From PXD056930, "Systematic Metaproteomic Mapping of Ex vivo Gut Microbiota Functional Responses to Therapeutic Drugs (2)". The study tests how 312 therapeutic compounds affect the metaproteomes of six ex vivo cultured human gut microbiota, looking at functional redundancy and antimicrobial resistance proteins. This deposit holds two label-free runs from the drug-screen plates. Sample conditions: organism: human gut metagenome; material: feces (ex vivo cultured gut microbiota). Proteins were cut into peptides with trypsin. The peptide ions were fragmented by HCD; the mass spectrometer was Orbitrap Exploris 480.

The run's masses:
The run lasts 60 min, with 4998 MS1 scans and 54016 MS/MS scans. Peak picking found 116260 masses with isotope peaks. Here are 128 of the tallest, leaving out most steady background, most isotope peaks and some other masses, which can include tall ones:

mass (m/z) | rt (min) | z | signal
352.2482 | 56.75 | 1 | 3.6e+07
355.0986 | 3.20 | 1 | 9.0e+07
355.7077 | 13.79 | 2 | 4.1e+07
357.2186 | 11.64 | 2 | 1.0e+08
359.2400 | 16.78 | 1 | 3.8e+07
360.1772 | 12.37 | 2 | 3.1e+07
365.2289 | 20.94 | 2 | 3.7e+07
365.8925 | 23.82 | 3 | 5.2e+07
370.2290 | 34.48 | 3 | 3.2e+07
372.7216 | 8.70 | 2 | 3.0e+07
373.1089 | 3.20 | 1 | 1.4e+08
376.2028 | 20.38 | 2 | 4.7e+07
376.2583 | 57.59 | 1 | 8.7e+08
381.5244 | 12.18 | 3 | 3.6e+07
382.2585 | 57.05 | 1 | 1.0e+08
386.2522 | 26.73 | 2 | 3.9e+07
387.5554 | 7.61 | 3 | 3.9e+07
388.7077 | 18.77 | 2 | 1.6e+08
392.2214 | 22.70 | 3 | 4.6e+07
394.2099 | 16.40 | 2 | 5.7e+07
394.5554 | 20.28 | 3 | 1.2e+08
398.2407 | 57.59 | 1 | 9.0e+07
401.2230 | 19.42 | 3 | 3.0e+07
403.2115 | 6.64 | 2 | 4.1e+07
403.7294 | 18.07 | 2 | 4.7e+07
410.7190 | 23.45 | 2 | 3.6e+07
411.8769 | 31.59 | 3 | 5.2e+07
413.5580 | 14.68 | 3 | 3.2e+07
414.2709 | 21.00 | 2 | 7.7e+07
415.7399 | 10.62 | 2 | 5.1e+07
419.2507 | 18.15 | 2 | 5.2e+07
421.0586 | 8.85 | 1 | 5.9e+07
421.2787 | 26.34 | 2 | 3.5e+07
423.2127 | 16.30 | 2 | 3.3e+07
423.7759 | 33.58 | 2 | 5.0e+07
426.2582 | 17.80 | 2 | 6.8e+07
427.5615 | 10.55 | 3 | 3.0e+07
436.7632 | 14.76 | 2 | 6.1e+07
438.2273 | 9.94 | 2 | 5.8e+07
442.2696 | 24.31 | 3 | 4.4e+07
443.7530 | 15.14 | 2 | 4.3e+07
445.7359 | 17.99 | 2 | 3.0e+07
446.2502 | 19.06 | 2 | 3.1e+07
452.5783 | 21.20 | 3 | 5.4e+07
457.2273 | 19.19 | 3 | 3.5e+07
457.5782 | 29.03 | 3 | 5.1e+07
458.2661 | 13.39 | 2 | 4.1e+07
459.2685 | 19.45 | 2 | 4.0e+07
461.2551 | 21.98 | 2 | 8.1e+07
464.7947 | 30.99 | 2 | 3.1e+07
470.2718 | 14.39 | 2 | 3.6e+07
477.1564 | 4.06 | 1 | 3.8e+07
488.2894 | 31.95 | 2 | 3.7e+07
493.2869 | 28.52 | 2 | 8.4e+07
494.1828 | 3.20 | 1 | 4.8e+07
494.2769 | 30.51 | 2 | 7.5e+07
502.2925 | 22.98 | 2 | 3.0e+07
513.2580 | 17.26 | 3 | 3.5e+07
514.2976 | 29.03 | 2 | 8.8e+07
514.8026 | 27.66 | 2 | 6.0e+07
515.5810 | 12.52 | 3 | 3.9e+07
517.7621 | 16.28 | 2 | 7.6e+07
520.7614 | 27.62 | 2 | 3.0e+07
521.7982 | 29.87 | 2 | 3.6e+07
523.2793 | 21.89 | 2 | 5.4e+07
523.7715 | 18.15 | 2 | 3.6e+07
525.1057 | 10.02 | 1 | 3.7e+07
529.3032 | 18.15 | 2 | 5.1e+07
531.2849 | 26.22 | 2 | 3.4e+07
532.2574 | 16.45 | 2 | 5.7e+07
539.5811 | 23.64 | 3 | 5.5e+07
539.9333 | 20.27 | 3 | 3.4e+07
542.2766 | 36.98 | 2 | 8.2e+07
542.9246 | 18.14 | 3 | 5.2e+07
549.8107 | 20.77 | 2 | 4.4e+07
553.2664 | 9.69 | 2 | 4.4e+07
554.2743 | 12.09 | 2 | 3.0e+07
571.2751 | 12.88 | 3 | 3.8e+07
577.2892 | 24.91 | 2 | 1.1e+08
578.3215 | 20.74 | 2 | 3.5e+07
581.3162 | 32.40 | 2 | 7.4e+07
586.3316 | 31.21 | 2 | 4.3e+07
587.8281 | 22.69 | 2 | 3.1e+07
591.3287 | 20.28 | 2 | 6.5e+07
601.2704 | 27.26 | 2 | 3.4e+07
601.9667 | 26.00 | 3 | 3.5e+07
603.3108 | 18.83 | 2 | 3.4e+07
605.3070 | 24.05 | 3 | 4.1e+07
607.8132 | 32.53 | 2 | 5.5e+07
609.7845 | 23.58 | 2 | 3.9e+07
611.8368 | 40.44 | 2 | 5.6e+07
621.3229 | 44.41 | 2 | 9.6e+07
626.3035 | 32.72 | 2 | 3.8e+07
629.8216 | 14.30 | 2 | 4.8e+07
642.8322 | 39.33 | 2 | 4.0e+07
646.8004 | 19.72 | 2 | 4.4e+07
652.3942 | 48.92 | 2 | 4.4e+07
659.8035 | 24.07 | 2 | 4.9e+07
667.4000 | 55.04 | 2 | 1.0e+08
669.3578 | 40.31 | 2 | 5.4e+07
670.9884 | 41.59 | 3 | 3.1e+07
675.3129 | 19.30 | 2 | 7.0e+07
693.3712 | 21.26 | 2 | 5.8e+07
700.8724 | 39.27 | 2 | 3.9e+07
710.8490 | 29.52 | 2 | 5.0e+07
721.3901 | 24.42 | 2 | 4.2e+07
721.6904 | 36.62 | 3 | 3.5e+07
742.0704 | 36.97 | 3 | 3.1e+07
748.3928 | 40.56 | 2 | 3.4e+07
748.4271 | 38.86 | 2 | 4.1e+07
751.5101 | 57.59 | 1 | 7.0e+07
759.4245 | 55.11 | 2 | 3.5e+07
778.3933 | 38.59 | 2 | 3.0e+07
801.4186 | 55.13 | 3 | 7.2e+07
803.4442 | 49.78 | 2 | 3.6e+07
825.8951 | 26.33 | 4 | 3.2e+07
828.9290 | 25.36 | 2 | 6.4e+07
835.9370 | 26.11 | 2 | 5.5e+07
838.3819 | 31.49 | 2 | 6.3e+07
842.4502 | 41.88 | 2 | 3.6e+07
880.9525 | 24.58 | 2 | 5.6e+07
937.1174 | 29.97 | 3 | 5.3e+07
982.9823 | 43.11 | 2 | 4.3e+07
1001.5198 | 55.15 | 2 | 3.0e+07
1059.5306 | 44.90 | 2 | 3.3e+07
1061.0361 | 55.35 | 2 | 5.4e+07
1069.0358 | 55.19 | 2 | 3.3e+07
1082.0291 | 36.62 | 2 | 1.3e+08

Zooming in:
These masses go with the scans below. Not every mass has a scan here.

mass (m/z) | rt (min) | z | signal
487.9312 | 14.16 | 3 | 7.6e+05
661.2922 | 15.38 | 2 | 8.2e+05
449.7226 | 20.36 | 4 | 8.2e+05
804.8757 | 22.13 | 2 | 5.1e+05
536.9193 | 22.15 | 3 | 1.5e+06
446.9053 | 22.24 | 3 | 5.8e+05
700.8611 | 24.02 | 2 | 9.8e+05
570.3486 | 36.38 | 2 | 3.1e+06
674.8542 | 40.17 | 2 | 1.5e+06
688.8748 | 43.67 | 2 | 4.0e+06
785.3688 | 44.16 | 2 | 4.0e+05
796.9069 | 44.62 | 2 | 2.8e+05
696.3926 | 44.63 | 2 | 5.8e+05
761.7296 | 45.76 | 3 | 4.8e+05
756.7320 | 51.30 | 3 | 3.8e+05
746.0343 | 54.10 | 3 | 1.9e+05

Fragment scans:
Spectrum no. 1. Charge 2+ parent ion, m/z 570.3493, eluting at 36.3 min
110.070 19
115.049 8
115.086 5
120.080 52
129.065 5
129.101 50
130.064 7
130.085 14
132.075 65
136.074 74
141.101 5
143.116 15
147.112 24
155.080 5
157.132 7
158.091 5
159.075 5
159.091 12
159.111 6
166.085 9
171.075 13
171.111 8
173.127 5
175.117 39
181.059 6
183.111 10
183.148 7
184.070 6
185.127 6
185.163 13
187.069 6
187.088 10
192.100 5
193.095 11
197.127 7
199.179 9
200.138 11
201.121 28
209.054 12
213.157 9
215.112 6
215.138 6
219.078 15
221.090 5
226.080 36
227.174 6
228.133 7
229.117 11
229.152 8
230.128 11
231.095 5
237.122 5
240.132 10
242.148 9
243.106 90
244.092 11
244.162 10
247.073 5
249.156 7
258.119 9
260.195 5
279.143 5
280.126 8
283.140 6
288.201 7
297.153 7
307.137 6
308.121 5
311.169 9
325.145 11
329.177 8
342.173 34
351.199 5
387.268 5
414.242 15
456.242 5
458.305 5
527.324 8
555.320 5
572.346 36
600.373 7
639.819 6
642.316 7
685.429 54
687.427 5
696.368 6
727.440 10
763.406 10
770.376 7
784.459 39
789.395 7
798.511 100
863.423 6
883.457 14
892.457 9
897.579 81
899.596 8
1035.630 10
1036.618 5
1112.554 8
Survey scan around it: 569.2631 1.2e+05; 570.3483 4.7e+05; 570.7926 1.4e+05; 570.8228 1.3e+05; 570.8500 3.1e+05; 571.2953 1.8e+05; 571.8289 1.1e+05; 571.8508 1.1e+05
Labelled peaks:
* 175.12 = y(1)
* 288.20 = y(2)
* 387.27 = y(3)
* 458.31 = y(4)
* 572.35 = y(5)
* 685.43 = y(6)
* 798.51 = y(7)
* 897.58 = y(8)
* 243.11 = b(2)
* 342.17 = b(3)
* 158.09 = y(1)-NH3
* 555.32 = y(5)-NH3
* 226.08 = b(2)-NH3
* 325.15 = b(3)-NH3
* 215.11 = a(2)
Ranking:
  NQVLINAVLR (confident, 99%)

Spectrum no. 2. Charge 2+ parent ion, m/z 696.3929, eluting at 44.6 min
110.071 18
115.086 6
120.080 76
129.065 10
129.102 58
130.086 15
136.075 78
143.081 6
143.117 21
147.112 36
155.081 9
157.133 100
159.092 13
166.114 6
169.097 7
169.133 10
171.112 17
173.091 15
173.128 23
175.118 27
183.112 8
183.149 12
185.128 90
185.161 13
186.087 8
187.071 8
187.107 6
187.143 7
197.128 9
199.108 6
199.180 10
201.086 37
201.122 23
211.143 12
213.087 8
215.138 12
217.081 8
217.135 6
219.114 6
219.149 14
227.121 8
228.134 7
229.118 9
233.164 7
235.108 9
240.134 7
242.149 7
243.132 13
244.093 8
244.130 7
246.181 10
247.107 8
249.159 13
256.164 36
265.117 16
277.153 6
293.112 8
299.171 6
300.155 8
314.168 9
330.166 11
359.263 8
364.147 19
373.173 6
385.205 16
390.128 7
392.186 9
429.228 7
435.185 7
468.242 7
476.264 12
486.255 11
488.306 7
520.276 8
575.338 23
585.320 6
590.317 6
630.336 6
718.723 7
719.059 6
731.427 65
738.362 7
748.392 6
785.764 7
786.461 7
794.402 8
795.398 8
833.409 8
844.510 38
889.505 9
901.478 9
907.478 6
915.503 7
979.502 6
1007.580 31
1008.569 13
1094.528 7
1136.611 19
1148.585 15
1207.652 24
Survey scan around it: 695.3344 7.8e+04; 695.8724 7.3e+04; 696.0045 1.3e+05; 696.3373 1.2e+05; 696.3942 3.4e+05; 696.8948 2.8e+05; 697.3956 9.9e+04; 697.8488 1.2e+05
Labelled peaks:
* 147.11 = y(1)
* 246.18 = y(2)
* 359.26 = y(3)
* 488.31 = y(4)
* 575.34 = y(5)
* 731.43 = y(7)
* 844.51 = y(8)
* 1007.58 = y(9)
* 1136.61 = y(10)
* 1207.65 = y(11)
* 185.13 = b(2)
* 256.16 = b(3)
* 385.21 = b(4)
* 129.10 = y(1)-H2O
* 130.09 = y(1)-NH3
* 157.13 = a(2)
* 244.13 = int GVS
* 314.17 = int LAE
* 330.17 = int SEL
* 364.15 = int AEY
* 373.17 = int GVSE
* 136.08 = immonium Y
Ranking:
  ALAEYLGVSELVK (confident, 99%)

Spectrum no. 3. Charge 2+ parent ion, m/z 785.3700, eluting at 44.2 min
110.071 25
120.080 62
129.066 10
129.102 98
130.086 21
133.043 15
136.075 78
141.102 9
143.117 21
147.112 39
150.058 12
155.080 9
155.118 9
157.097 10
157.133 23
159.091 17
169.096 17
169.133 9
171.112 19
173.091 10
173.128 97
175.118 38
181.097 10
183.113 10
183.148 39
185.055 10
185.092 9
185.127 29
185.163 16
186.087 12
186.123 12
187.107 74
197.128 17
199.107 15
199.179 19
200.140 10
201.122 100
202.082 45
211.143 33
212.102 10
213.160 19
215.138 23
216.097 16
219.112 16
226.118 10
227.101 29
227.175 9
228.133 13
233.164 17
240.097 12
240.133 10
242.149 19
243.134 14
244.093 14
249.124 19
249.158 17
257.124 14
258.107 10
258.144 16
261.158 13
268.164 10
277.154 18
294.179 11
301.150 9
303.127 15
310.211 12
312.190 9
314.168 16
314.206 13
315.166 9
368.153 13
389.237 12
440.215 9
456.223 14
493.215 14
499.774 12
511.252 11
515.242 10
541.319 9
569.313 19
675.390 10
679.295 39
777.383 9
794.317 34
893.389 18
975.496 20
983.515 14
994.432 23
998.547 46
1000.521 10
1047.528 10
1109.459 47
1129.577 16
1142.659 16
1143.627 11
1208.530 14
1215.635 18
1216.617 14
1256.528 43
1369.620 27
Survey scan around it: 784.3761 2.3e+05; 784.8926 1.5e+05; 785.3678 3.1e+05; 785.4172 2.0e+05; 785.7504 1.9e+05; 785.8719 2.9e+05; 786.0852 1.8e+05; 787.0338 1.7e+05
Labelled peaks:
* 175.12 = y(1)
* 493.22 = y(4)
* 679.30 = y(5)
* 794.32 = y(6)
* 893.39 = y(7)
* 994.43 = y(8)
* 1109.46 = y(9)
* 1256.53 = y(10)
* 1369.62 = y(11)
* 201.12 = b(2)
* 314.21 = b(3)
* 183.11 = b(2)-H2O
* 173.13 = a(2)
* 120.08 = immonium F
* 133.04 = immonium C(cam)
* 159.09 = immonium W
Ranking:
  TVLFDTVDWSAC[Carbamidomethyl]R (confident, 99%)

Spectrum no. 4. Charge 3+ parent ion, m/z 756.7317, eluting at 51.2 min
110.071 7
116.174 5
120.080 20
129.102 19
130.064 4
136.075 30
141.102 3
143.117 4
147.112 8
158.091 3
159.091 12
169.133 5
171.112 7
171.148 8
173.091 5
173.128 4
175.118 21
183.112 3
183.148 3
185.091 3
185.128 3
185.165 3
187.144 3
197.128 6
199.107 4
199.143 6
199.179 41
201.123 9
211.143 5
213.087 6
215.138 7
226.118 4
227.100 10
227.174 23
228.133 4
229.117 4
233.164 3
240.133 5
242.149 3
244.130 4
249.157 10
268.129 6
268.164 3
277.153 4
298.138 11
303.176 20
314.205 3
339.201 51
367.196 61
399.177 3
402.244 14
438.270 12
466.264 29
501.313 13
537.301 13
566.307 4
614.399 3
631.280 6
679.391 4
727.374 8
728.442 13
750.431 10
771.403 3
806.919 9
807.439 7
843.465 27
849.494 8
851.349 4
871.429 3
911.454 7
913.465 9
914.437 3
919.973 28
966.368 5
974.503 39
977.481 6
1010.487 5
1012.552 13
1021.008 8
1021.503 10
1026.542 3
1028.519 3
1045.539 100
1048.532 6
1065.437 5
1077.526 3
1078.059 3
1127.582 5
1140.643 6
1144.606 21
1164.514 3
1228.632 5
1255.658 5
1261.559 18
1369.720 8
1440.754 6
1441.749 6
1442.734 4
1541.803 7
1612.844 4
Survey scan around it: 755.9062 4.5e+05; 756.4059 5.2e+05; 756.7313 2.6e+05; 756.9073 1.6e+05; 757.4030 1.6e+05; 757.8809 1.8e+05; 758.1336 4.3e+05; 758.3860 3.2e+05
Labelled peaks:
* 175.12 = y(1)
* 566.31 = y(4)
* 679.39 = y(5)
* 750.43 = y(6)
* 849.49 = y(7)
* 1012.55 = y(8)
* 1140.64 = y(9)
* 1255.66 = y(10)
* 1369.72 = y(11)
* 1440.75 = y(12)
* 1541.80 = y(13)
* 771.40 = y(13)^2
* 1612.84 = y(14)
* 806.92 = y(14)^2
* 871.43 = y(15)^2
* 919.97 = y(16)^2
* 977.48 = y(17)^2
* 1021.01 = y(18)^2
* 1077.53 = y(19)^2
* 227.17 = b(2)
* 314.21 = b(3)
* 158.09 = y(1)-NH3
* 911.45 = y(16)-NH3^2
* 199.18 = a(2)
* 226.12 = int ATA-H2O
* 244.13 = int ATA
* 298.14 = int PEA
* 120.08 = immonium F
* 136.08 = immonium Y
* 1021.50 = y(18)^2 isotope
* 1441.75 = y(12) isotope
Ranking:
  ILSDPEATANDKYVALMFLR with an M+1 precursor (confident, 99%)

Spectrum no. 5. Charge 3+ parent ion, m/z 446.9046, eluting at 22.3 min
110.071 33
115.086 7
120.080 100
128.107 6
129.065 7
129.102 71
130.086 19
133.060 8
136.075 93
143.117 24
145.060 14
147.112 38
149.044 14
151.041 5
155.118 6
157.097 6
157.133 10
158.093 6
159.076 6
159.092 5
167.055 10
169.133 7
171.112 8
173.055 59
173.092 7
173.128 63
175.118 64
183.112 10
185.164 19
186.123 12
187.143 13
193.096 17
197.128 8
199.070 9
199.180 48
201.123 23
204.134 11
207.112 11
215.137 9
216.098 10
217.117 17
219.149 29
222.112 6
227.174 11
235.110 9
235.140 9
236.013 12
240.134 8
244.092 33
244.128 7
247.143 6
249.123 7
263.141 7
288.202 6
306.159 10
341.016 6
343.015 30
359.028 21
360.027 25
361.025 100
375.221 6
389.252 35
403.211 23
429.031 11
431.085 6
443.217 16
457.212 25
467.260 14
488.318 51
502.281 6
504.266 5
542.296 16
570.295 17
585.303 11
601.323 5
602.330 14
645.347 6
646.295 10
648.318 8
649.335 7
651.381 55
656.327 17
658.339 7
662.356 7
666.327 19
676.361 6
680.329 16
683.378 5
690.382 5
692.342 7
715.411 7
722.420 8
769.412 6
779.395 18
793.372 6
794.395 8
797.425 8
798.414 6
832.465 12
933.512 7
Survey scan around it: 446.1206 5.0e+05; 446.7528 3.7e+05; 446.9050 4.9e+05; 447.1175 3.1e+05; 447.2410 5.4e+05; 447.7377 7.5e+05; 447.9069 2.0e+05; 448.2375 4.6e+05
Labelled peaks:
* 175.12 = y(1)
* 306.16 = y(2)
* 443.22 = y(3)
* 222.11 = y(3)^2
* 656.33 = y(5)
* 769.41 = y(6)
* 457.21 = b(4)
* 570.30 = b(5)
* 683.38 = b(6)
* 797.43 = b(7)
* 158.09 = y(1)-NH3
* 110.07 = immonium H
Ranking:
  GRDQILNVHMR (probable, 90%)

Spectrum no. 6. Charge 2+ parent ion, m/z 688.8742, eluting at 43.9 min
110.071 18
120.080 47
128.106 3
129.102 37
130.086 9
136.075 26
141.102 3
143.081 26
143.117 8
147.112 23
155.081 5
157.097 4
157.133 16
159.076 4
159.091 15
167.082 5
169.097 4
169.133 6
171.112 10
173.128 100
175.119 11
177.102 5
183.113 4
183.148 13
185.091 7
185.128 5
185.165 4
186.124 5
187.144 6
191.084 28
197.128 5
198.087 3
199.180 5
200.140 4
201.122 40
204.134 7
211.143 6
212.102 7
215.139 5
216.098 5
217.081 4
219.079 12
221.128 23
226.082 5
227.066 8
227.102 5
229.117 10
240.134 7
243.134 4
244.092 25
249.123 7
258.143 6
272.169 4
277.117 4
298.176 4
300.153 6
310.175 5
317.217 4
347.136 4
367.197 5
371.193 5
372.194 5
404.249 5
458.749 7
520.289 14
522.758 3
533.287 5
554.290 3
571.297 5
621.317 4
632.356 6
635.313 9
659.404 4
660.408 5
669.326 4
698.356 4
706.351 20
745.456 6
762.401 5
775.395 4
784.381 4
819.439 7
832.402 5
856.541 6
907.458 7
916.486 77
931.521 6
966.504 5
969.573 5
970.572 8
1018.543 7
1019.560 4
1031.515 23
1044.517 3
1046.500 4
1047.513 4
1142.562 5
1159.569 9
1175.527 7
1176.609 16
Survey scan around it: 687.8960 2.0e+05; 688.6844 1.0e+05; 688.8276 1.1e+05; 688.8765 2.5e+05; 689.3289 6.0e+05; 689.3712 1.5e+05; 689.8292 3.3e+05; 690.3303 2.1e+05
Labelled peaks:
* 147.11 = y(1)
* 317.22 = y(3)
* 404.25 = y(4)
* 533.29 = y(5)
* 632.36 = y(6)
* 931.52 = y(8)
* 1018.54 = y(9)
* 1176.61 = y(11)
* 201.12 = b(2)
* 258.14 = b(3)
* 129.10 = y(1)-H2O
* 130.09 = y(1)-NH3
* 183.11 = b(2)-H2O
* 240.13 = b(3)-H2O
* 173.13 = a(2)
* 159.09 = immonium W
Ranking:
  SIGTSWLVESGLK (confident, 98%)
Probable second peptide in the scan: SMQDPIADMLTR, charge 2, m/z 689.33; its peaks: y(1) 175.12, b(2) 219.08, b(3) 347.14, y(4) 520.29, y(5) 635.31, y(6) 706.35, y(7) 819.44, y(8) 916.49, y(9) 1031.52, y(10) 1159.57

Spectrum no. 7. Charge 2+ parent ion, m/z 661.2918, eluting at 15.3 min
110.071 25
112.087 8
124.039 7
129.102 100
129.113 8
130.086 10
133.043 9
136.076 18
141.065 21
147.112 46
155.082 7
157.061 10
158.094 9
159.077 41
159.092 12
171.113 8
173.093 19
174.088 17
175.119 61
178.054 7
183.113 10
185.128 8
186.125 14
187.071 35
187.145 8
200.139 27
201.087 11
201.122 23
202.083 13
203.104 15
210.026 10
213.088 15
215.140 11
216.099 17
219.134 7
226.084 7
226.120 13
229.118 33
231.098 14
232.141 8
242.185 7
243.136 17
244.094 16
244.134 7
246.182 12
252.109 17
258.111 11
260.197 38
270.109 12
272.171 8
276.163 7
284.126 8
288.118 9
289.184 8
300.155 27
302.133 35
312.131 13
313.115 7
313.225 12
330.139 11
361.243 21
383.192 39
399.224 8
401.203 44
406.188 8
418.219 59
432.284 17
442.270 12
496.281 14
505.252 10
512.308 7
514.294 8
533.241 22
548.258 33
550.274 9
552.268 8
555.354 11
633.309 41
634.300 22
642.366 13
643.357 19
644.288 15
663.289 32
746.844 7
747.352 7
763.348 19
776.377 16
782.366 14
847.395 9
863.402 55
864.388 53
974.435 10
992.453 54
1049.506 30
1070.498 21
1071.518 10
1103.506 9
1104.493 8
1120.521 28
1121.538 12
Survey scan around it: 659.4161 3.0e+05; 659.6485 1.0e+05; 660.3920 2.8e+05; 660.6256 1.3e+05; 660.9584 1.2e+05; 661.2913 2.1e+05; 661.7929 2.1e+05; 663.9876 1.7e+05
Labelled peaks:
* 175.12 = y(1)
* 548.26 = y(4)
* 663.29 = y(5)
* 776.38 = y(6)
* 863.40 = y(7)
* 992.45 = y(8)
* 1120.52 = y(9)
* 202.08 = b(2)
* 330.14 = b(3)
* 158.09 = y(1)-NH3
* 974.44 = y(8)-H2O
* 312.13 = b(3)-H2O
* 313.12 = b(3)-NH3
* 174.09 = a(2)
* 112.09 = immonium R-NH3
* 129.11 = immonium R
* 133.04 = immonium C(cam)
Ranking:
  NSQESLDNC[Carbamidomethyl]VR (confident, 99%)

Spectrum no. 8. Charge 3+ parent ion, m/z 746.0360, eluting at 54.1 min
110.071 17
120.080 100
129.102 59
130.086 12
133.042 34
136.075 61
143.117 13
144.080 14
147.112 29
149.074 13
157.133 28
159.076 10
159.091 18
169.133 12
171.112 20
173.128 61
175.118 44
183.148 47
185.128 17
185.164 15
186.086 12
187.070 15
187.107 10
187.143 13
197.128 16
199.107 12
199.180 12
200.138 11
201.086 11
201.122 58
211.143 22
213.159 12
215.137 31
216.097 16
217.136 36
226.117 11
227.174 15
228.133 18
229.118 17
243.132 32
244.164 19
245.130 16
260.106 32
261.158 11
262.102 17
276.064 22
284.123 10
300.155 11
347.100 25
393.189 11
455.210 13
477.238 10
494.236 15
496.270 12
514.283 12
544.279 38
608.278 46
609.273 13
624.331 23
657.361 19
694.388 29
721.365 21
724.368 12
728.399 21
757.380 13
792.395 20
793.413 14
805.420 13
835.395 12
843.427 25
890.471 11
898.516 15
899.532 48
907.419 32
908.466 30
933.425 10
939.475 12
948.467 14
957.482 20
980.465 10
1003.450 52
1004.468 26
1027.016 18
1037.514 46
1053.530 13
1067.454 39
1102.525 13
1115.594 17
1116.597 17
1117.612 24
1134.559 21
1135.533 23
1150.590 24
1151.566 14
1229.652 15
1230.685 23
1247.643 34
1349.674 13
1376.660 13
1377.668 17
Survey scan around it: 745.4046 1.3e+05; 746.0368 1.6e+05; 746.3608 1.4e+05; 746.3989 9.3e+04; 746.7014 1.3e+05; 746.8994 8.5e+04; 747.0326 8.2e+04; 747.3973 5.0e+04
Labelled peaks:
* 175.12 = y(1)
* 393.19 = y(3)
* 494.24 = y(4)
* 608.28 = y(5)
* 721.37 = y(6)
* 792.40 = y(7)
* 907.42 = y(8)
* 1067.45 = y(9)
* 201.12 = b(2)
* 514.28 = b(5)
* 957.48 = b(9)
* 544.28 = y(5)-CH4SO
* 657.36 = y(6)-CH4SO
* 728.40 = y(7)-CH4SO
* 843.43 = y(8)-CH4SO
* 1003.45 = y(9)-CH4SO
* 1102.53 = y(10)-CH4SO
* 496.27 = b(5)-H2O
* 939.48 = b(9)-H2O
* 1053.53 = b(10)-NH3
* 173.13 = a(2)
* 133.04 = immonium C(cam)
Ranking:
  TVLEALNTDLVC[Carbamidomethyl]DAINTAM[Oxidation]R (confident, 99%)

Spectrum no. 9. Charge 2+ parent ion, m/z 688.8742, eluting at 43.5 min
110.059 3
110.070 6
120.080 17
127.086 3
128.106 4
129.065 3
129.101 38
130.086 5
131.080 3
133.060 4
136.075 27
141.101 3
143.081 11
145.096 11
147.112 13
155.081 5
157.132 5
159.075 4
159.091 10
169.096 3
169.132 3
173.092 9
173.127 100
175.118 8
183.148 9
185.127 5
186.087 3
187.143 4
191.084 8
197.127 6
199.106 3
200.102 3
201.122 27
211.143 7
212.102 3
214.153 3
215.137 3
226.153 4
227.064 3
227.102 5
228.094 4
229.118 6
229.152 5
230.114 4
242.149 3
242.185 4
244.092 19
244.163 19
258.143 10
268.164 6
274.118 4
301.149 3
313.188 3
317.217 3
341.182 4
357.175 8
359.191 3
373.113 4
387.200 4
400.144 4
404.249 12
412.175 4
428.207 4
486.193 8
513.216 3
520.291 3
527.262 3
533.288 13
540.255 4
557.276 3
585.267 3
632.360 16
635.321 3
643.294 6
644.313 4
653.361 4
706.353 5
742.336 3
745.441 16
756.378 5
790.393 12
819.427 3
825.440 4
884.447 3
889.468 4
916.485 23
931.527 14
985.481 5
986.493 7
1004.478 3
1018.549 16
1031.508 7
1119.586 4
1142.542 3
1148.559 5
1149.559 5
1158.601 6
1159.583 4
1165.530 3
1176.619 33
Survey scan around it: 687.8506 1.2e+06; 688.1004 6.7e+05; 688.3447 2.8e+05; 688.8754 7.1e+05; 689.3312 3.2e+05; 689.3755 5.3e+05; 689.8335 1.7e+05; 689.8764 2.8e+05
Same precursor as scan 6 and at about the same time. The peaks in common include that scan's y(1), y(3), y(4), y(5), y(6), y(8), y(9) and y(11).
Labelled peaks:
* 147.11 = y(1)
* 317.22 = y(3)
* 404.25 = y(4)
* 533.29 = y(5)
* 632.36 = y(6)
* 745.44 = y(7)
* 931.53 = y(8)
* 1018.55 = y(9)
* 1176.62 = y(11)
* 201.12 = b(2)
* 258.14 = b(3)
* 359.19 = b(4)
* 129.10 = y(1)-H2O
* 130.09 = y(1)-NH3
* 242.19 = y(2)-H2O
* 1158.60 = y(11)-H2O
* 1159.58 = y(11)-NH3
* 341.18 = b(4)-H2O
* 428.21 = b(5)-H2O
* 173.13 = a(2)
* 387.20 = int SWL
* 159.09 = immonium W
Ranking:
  SIGTSWLVESGLK (confident, 99%)
Probable second peptide in the scan: SMQDPIADMLTR, charge 2, m/z 689.33; its peaks: y(1) 175.12, y(4) 520.29, y(6) 706.35, y(8) 916.49, y(9) 1031.51

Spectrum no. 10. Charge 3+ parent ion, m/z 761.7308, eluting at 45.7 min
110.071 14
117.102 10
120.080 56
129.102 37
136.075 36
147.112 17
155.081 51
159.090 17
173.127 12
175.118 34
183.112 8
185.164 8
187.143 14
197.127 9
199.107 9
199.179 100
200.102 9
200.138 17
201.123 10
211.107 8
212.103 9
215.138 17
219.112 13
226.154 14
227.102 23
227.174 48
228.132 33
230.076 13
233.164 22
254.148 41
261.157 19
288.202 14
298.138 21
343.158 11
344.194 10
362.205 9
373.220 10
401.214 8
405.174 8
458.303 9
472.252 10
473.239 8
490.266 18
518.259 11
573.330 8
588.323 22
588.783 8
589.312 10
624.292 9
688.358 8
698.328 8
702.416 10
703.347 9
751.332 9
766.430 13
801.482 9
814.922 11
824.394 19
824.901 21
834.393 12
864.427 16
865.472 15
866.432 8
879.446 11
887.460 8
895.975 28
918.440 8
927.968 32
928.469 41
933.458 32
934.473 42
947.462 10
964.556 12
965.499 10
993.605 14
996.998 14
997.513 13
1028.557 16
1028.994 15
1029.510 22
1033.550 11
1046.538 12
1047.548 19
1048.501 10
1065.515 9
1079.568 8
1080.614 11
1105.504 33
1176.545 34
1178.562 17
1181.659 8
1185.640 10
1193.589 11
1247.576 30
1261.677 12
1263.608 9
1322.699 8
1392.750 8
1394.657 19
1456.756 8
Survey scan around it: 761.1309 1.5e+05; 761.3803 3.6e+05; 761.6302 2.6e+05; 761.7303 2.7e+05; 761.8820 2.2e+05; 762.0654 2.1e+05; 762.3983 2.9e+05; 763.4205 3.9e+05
Labelled peaks:
* 175.12 = y(1)
* 288.20 = y(2)
* 766.43 = y(6)
* 1028.56 = y(8)
* 1456.76 = y(12)
* 814.92 = y(14)^2
* 879.45 = y(15)^2
* 927.97 = y(16)^2
* 1028.99 = y(18)^2
* 227.17 = b(2)
* 964.56 = y(8)-CH4SO
* 1392.75 = y(12)-CH4SO
* 895.98 = y(16)-CH4SO^2
* 997.00 = y(18)-CH4SO^2
* 199.18 = a(2)
* 298.14 = int PEA
* 120.08 = immonium F
* 136.08 = immonium Y
* 928.47 = y(16)^2 isotope
Ranking:
  ILSDPEATANDKYVALM[Oxidation]FLR (probable, 90%)
Probable second peptide in the scan: VQSGIHGNATQTSIPGVFAAGDVMDHIYR, charge 4, m/z 761.13; its peaks: b(2) 228.13, y(4) 588.32, y(5) 703.35, y(6) 834.39, b(9) 864.43, y(7) 933.46, y(9) 1105.50, y(10) 1176.55, y(11) 1247.58

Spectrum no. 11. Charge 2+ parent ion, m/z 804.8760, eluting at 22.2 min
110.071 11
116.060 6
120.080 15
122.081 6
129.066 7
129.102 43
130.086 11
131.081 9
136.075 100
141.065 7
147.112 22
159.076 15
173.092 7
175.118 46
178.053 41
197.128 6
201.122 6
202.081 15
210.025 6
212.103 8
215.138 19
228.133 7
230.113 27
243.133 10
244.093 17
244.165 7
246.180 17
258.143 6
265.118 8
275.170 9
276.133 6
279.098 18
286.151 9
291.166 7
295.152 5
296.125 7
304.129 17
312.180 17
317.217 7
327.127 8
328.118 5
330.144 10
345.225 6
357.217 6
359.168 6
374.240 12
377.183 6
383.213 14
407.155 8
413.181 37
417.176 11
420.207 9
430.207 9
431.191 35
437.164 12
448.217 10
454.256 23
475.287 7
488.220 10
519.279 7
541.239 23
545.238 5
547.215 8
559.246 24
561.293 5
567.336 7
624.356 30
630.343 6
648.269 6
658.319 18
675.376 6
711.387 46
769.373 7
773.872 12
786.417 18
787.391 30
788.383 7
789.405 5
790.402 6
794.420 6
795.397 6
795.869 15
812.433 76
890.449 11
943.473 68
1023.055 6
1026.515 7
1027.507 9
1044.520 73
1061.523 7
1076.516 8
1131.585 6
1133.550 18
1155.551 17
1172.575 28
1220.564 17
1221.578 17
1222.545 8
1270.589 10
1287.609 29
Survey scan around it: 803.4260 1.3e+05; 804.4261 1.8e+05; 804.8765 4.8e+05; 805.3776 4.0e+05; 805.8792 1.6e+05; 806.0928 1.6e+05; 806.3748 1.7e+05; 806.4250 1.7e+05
Labelled peaks:
* 175.12 = y(1)
* 312.18 = y(2)
* 383.21 = y(3)
* 567.34 = y(5)
* 624.36 = y(6)
* 711.39 = y(7)
* 812.43 = y(8)
* 943.47 = y(9)
* 1044.52 = y(10)
* 1172.58 = y(11)
* 1287.61 = y(12)
* 159.08 = b(2)
* 437.16 = b(4)
* 295.15 = y(2)-NH3
* 794.42 = y(8)-H2O
* 1026.52 = y(10)-H2O
* 1155.55 = y(11)-NH3
* 1270.59 = y(12)-NH3
* 141.07 = b(2)-H2O
* 304.13 = b(3)-H2O
* 547.22 = b(5)-H2O
* 131.08 = a(2)
* 795.87 = precursor-H2O^2
* 212.10 = int QT-H2O
* 230.11 = int QT
* 244.09 = int DQ
* 258.14 = int SGI
* 265.12 = int TY
* 279.10 = int YD
* 407.16 = int YDQ
* 110.07 = immonium H
* 136.08 = immonium Y
Ranking:
  GTYDQTMTSGIAAHR (confident, 99%)

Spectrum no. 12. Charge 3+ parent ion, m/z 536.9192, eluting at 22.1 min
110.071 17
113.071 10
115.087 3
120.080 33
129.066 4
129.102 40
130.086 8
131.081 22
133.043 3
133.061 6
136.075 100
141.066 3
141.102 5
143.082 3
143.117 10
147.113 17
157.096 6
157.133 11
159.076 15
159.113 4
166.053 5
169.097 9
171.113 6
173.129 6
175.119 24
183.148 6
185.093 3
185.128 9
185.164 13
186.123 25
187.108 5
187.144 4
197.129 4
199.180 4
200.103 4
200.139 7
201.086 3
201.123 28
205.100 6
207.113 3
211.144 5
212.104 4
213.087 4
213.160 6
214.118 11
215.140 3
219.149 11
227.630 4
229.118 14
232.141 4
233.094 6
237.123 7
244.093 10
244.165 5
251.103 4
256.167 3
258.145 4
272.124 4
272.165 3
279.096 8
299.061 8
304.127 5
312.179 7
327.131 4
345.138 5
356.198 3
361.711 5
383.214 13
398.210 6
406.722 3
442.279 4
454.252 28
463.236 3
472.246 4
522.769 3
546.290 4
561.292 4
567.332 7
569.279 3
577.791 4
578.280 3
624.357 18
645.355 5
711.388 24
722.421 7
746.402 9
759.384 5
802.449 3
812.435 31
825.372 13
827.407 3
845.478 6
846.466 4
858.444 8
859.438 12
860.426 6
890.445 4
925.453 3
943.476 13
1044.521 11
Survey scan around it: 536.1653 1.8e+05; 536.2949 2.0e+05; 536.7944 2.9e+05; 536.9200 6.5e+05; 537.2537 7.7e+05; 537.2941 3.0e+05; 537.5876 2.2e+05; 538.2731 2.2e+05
Same neutral mass as scan 11, in a different charge state and at about the same time. The peaks in common include scan 11's y(2), y(3), y(5), y(6), y(7), y(8), y(9) and y(10).
Labelled peaks:
* 175.12 = y(1)
* 312.18 = y(2)
* 383.21 = y(3)
* 454.25 = y(4)
* 227.63 = y(4)^2
* 567.33 = y(5)
* 624.36 = y(6)
* 711.39 = y(7)
* 356.20 = y(7)^2
* 812.44 = y(8)
* 406.72 = y(8)^2
* 943.48 = y(9)
* 472.25 = y(9)^2
* 1044.52 = y(10)
* 522.77 = y(10)^2
* 159.08 = b(2)
* 398.21 = y(8)-NH3^2
* 463.24 = y(9)-H2O^2
* 577.79 = y(11)-H2O^2
* 578.28 = y(11)-NH3^2
* 141.07 = b(2)-H2O
* 304.13 = b(3)-H2O
* 131.08 = a(2)
* 115.09 = int AA-CO
* 143.08 = int AA
* 143.12 = int GI-CO
* 157.13 = int IA-CO
* 171.11 = int GI
* 185.13 = int IA
* 205.10 = int TM-CO
* 233.09 = int TM
* 244.09 = int DQ
* 251.10 = int YD-CO
* 256.17 = int IAA
* 258.15 = int SGI
* 279.10 = int YD
* 327.13 = int DQT-H2O
* 345.14 = int DQT
* 110.07 = immonium H
* 136.08 = immonium Y
Ranking:
  GTYDQTMTSGIAAHR (confident, 99%)

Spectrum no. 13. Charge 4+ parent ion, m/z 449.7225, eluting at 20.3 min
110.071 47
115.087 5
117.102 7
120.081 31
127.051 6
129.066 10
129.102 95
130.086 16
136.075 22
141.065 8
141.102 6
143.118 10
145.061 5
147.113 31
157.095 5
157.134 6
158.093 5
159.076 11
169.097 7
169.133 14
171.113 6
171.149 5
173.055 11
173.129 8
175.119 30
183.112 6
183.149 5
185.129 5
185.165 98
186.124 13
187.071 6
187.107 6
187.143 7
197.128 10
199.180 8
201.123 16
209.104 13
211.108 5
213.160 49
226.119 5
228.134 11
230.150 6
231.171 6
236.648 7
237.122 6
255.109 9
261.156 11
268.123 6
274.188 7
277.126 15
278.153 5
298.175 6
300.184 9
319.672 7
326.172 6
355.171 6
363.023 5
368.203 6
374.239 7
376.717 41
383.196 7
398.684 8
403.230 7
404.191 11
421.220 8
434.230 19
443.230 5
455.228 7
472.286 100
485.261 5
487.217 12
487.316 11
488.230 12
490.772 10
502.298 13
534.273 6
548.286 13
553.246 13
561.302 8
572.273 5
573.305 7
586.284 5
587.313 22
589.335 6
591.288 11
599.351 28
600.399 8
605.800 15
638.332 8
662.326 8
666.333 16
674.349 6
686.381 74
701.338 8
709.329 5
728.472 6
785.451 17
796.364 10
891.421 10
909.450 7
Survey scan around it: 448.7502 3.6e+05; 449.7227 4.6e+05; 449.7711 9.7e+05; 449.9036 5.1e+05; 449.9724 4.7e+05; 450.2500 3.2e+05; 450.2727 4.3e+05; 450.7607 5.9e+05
Labelled peaks:
* 147.11 = y(1)
* 261.16 = y(2)
* 591.29 = y(5)
* 662.33 = y(6)
* 159.08 = b(2)
* 129.10 = y(1)-H2O
* 130.09 = y(1)-NH3
* 141.07 = b(2)-H2O
* 383.20 = b(4)-H2O
* 136.08 = immonium Y
Ranking:
  TGEIYLNAAEAAAQMNK with an M+1 precursor (unlikely, 30%)

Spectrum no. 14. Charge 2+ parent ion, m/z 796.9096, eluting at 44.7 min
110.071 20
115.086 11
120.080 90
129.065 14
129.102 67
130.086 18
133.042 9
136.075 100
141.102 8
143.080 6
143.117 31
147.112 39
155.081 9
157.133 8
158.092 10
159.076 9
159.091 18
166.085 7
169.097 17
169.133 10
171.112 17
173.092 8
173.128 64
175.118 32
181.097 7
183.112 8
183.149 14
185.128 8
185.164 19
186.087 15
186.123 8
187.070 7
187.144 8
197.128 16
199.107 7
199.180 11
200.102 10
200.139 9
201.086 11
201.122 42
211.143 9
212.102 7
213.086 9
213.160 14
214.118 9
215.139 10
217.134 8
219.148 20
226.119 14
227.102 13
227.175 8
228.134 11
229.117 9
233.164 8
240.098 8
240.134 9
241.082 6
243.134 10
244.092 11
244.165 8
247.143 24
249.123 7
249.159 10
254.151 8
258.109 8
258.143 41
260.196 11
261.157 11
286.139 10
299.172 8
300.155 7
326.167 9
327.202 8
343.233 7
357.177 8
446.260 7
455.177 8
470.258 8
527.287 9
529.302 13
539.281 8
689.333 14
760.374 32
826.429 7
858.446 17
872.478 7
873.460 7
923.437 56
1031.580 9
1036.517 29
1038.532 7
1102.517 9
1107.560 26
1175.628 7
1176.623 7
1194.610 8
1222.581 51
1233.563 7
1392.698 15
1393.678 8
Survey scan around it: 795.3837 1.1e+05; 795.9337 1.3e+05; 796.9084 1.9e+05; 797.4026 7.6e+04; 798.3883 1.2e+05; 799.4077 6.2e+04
Labelled peaks:
* 175.12 = y(1)
* 529.30 = y(5)
* 689.33 = y(6)
* 760.37 = y(7)
* 923.44 = y(8)
* 1036.52 = y(9)
* 1107.56 = y(10)
* 1222.58 = y(11)
* 1392.70 = y(13)
* 201.12 = b(2)
* 258.14 = b(3)
* 158.09 = y(1)-NH3
* 183.11 = b(2)-H2O
* 240.13 = b(3)-H2O
* 539.28 = b(6)-H2O
* 173.13 = a(2)
* 286.14 = int GID
* 300.16 = int IDA
* 357.18 = int GIDA
* 133.04 = immonium C(cam)
* 136.08 = immonium Y
Ranking:
  SLGIDALYAC[Carbamidomethyl]GPLSR (confident, 99%)

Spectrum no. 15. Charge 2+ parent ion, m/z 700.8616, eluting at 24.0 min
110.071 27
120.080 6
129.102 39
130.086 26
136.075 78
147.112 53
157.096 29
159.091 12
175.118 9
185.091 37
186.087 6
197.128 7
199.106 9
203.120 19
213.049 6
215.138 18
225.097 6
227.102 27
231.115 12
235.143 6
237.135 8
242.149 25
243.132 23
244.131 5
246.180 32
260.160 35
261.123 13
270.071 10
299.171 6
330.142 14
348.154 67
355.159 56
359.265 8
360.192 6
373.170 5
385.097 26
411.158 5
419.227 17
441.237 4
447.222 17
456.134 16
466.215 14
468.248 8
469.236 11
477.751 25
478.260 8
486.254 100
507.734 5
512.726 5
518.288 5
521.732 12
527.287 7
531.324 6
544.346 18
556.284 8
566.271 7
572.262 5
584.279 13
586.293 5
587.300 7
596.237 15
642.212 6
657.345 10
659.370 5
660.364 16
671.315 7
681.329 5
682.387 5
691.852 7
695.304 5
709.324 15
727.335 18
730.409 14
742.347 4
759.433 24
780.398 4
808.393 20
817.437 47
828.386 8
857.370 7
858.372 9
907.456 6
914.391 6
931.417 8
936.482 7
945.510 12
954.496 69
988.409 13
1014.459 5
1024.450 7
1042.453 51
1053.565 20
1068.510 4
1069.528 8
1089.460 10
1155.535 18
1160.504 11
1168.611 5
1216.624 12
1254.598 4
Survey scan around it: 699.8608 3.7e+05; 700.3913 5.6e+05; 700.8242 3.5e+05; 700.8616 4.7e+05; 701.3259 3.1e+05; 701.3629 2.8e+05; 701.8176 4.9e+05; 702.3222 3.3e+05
Labelled peaks:
* 147.11 = y(1)
* 246.18 = y(2)
* 359.27 = y(3)
* 544.35 = y(5)
* 659.37 = y(6)
* 730.41 = y(7)
* 817.44 = y(8)
* 954.50 = y(9)
* 477.75 = y(9)^2
* 1053.57 = y(10)
* 527.29 = y(10)^2
* 1216.62 = y(11)
* 657.35 = y(12)^2
* 185.09 = b(2)
* 348.15 = b(3)
* 447.22 = b(4)
* 584.28 = b(5)
* 671.32 = b(6)
* 742.35 = b(7)
* 857.37 = b(8)
* 914.39 = b(9)
* 1042.45 = b(10)
* 521.73 = b(10)^2
* 1155.54 = b(11)
* 1254.60 = b(12)
* 129.10 = y(1)-H2O
* 130.09 = y(1)-NH3
* 936.48 = y(9)-H2O
* 469.24 = y(9)-NH3^2
* 518.29 = y(10)-H2O^2
* 330.14 = b(3)-H2O
* 566.27 = b(5)-H2O
* 1024.45 = b(10)-H2O
* 512.73 = b(10)-H2O^2
* 157.10 = a(2)
* 419.23 = a(4)
* 556.28 = a(5)
* 1014.46 = a(10)
* 691.85 = precursor-H2O^2
* 186.09 = int GQ
* 225.10 = int HS
* 237.14 = int VH
* 242.15 = int QI
* 261.12 = int PY
* 299.17 = int GQI
* 360.19 = int PYV
* 411.16 = int HSAD
* 110.07 = immonium H
* 136.08 = immonium Y
Ranking:
  SPYVHSADGQIVK (confident, 99%)

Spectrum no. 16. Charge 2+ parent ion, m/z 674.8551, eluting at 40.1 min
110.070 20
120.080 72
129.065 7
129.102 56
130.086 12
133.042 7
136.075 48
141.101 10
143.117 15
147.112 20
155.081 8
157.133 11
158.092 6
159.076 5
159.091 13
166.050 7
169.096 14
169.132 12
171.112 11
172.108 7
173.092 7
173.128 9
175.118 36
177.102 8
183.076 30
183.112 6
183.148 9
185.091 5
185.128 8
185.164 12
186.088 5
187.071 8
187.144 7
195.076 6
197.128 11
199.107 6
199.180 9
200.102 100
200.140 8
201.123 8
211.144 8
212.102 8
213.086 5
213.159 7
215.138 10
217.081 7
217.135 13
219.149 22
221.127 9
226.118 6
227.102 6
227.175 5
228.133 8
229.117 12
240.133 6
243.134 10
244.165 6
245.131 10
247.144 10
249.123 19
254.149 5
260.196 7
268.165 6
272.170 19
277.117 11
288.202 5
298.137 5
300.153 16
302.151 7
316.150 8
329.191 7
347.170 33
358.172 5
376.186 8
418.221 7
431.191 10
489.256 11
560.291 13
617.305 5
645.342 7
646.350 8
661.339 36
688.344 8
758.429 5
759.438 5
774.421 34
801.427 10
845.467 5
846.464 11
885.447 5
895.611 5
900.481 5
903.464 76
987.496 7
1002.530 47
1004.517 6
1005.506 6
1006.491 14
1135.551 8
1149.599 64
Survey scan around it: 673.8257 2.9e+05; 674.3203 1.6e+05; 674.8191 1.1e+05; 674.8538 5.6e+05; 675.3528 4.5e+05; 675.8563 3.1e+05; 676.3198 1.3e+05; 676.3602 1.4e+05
Labelled peaks:
* 175.12 = y(1)
* 418.22 = y(3)
* 489.26 = y(4)
* 560.29 = y(5)
* 661.34 = y(6)
* 774.42 = y(7)
* 903.46 = y(8)
* 1002.53 = y(9)
* 1149.60 = y(10)
* 200.10 = b(2)
* 347.17 = b(3)
* 158.09 = y(1)-NH3
* 885.45 = y(8)-H2O
* 183.08 = b(2)-NH3
* 172.11 = a(2)
* 129.07 = int AG
* 155.08 = int TA-H2O
* 173.09 = int TA
* 187.14 = int IT-CO
* 197.13 = int IT-H2O
* 201.12 = int VE-CO
* 215.14 = int IT
* 219.15 = int FV-CO
* 229.12 = int VE
* 243.13 = int EI
* 247.14 = int FV
* 358.17 = int FVE-H2O
* 376.19 = int FVE
* 120.08 = immonium F
* 159.09 = immonium W
Ranking:
  AQFVEITAAGWR (confident, 99%)

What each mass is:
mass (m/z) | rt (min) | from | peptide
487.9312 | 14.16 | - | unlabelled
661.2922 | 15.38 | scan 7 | NSQESLDNC[Carbamidomethyl]VR
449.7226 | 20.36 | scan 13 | TGEIYLNAAEAAAQMNK with an M+1 precursor (only a guess)
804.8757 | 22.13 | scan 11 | GTYDQTMTSGIAAHR
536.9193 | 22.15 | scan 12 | GTYDQTMTSGIAAHR
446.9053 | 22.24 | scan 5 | GRDQILNVHMR
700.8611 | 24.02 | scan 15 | SPYVHSADGQIVK
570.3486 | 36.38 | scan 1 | NQVLINAVLR
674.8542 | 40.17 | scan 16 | AQFVEITAAGWR
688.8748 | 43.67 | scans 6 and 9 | SIGTSWLVESGLK
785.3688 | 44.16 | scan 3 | TVLFDTVDWSAC[Carbamidomethyl]R
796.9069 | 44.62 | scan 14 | SLGIDALYAC[Carbamidomethyl]GPLSR
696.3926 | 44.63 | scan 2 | ALAEYLGVSELVK
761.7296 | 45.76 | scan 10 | ILSDPEATANDKYVALM[Oxidation]FLR
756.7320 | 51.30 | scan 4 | ILSDPEATANDKYVALMFLR with an M+1 precursor
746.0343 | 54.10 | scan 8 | TVLEALNTDLVC[Carbamidomethyl]DAINTAM[Oxidation]R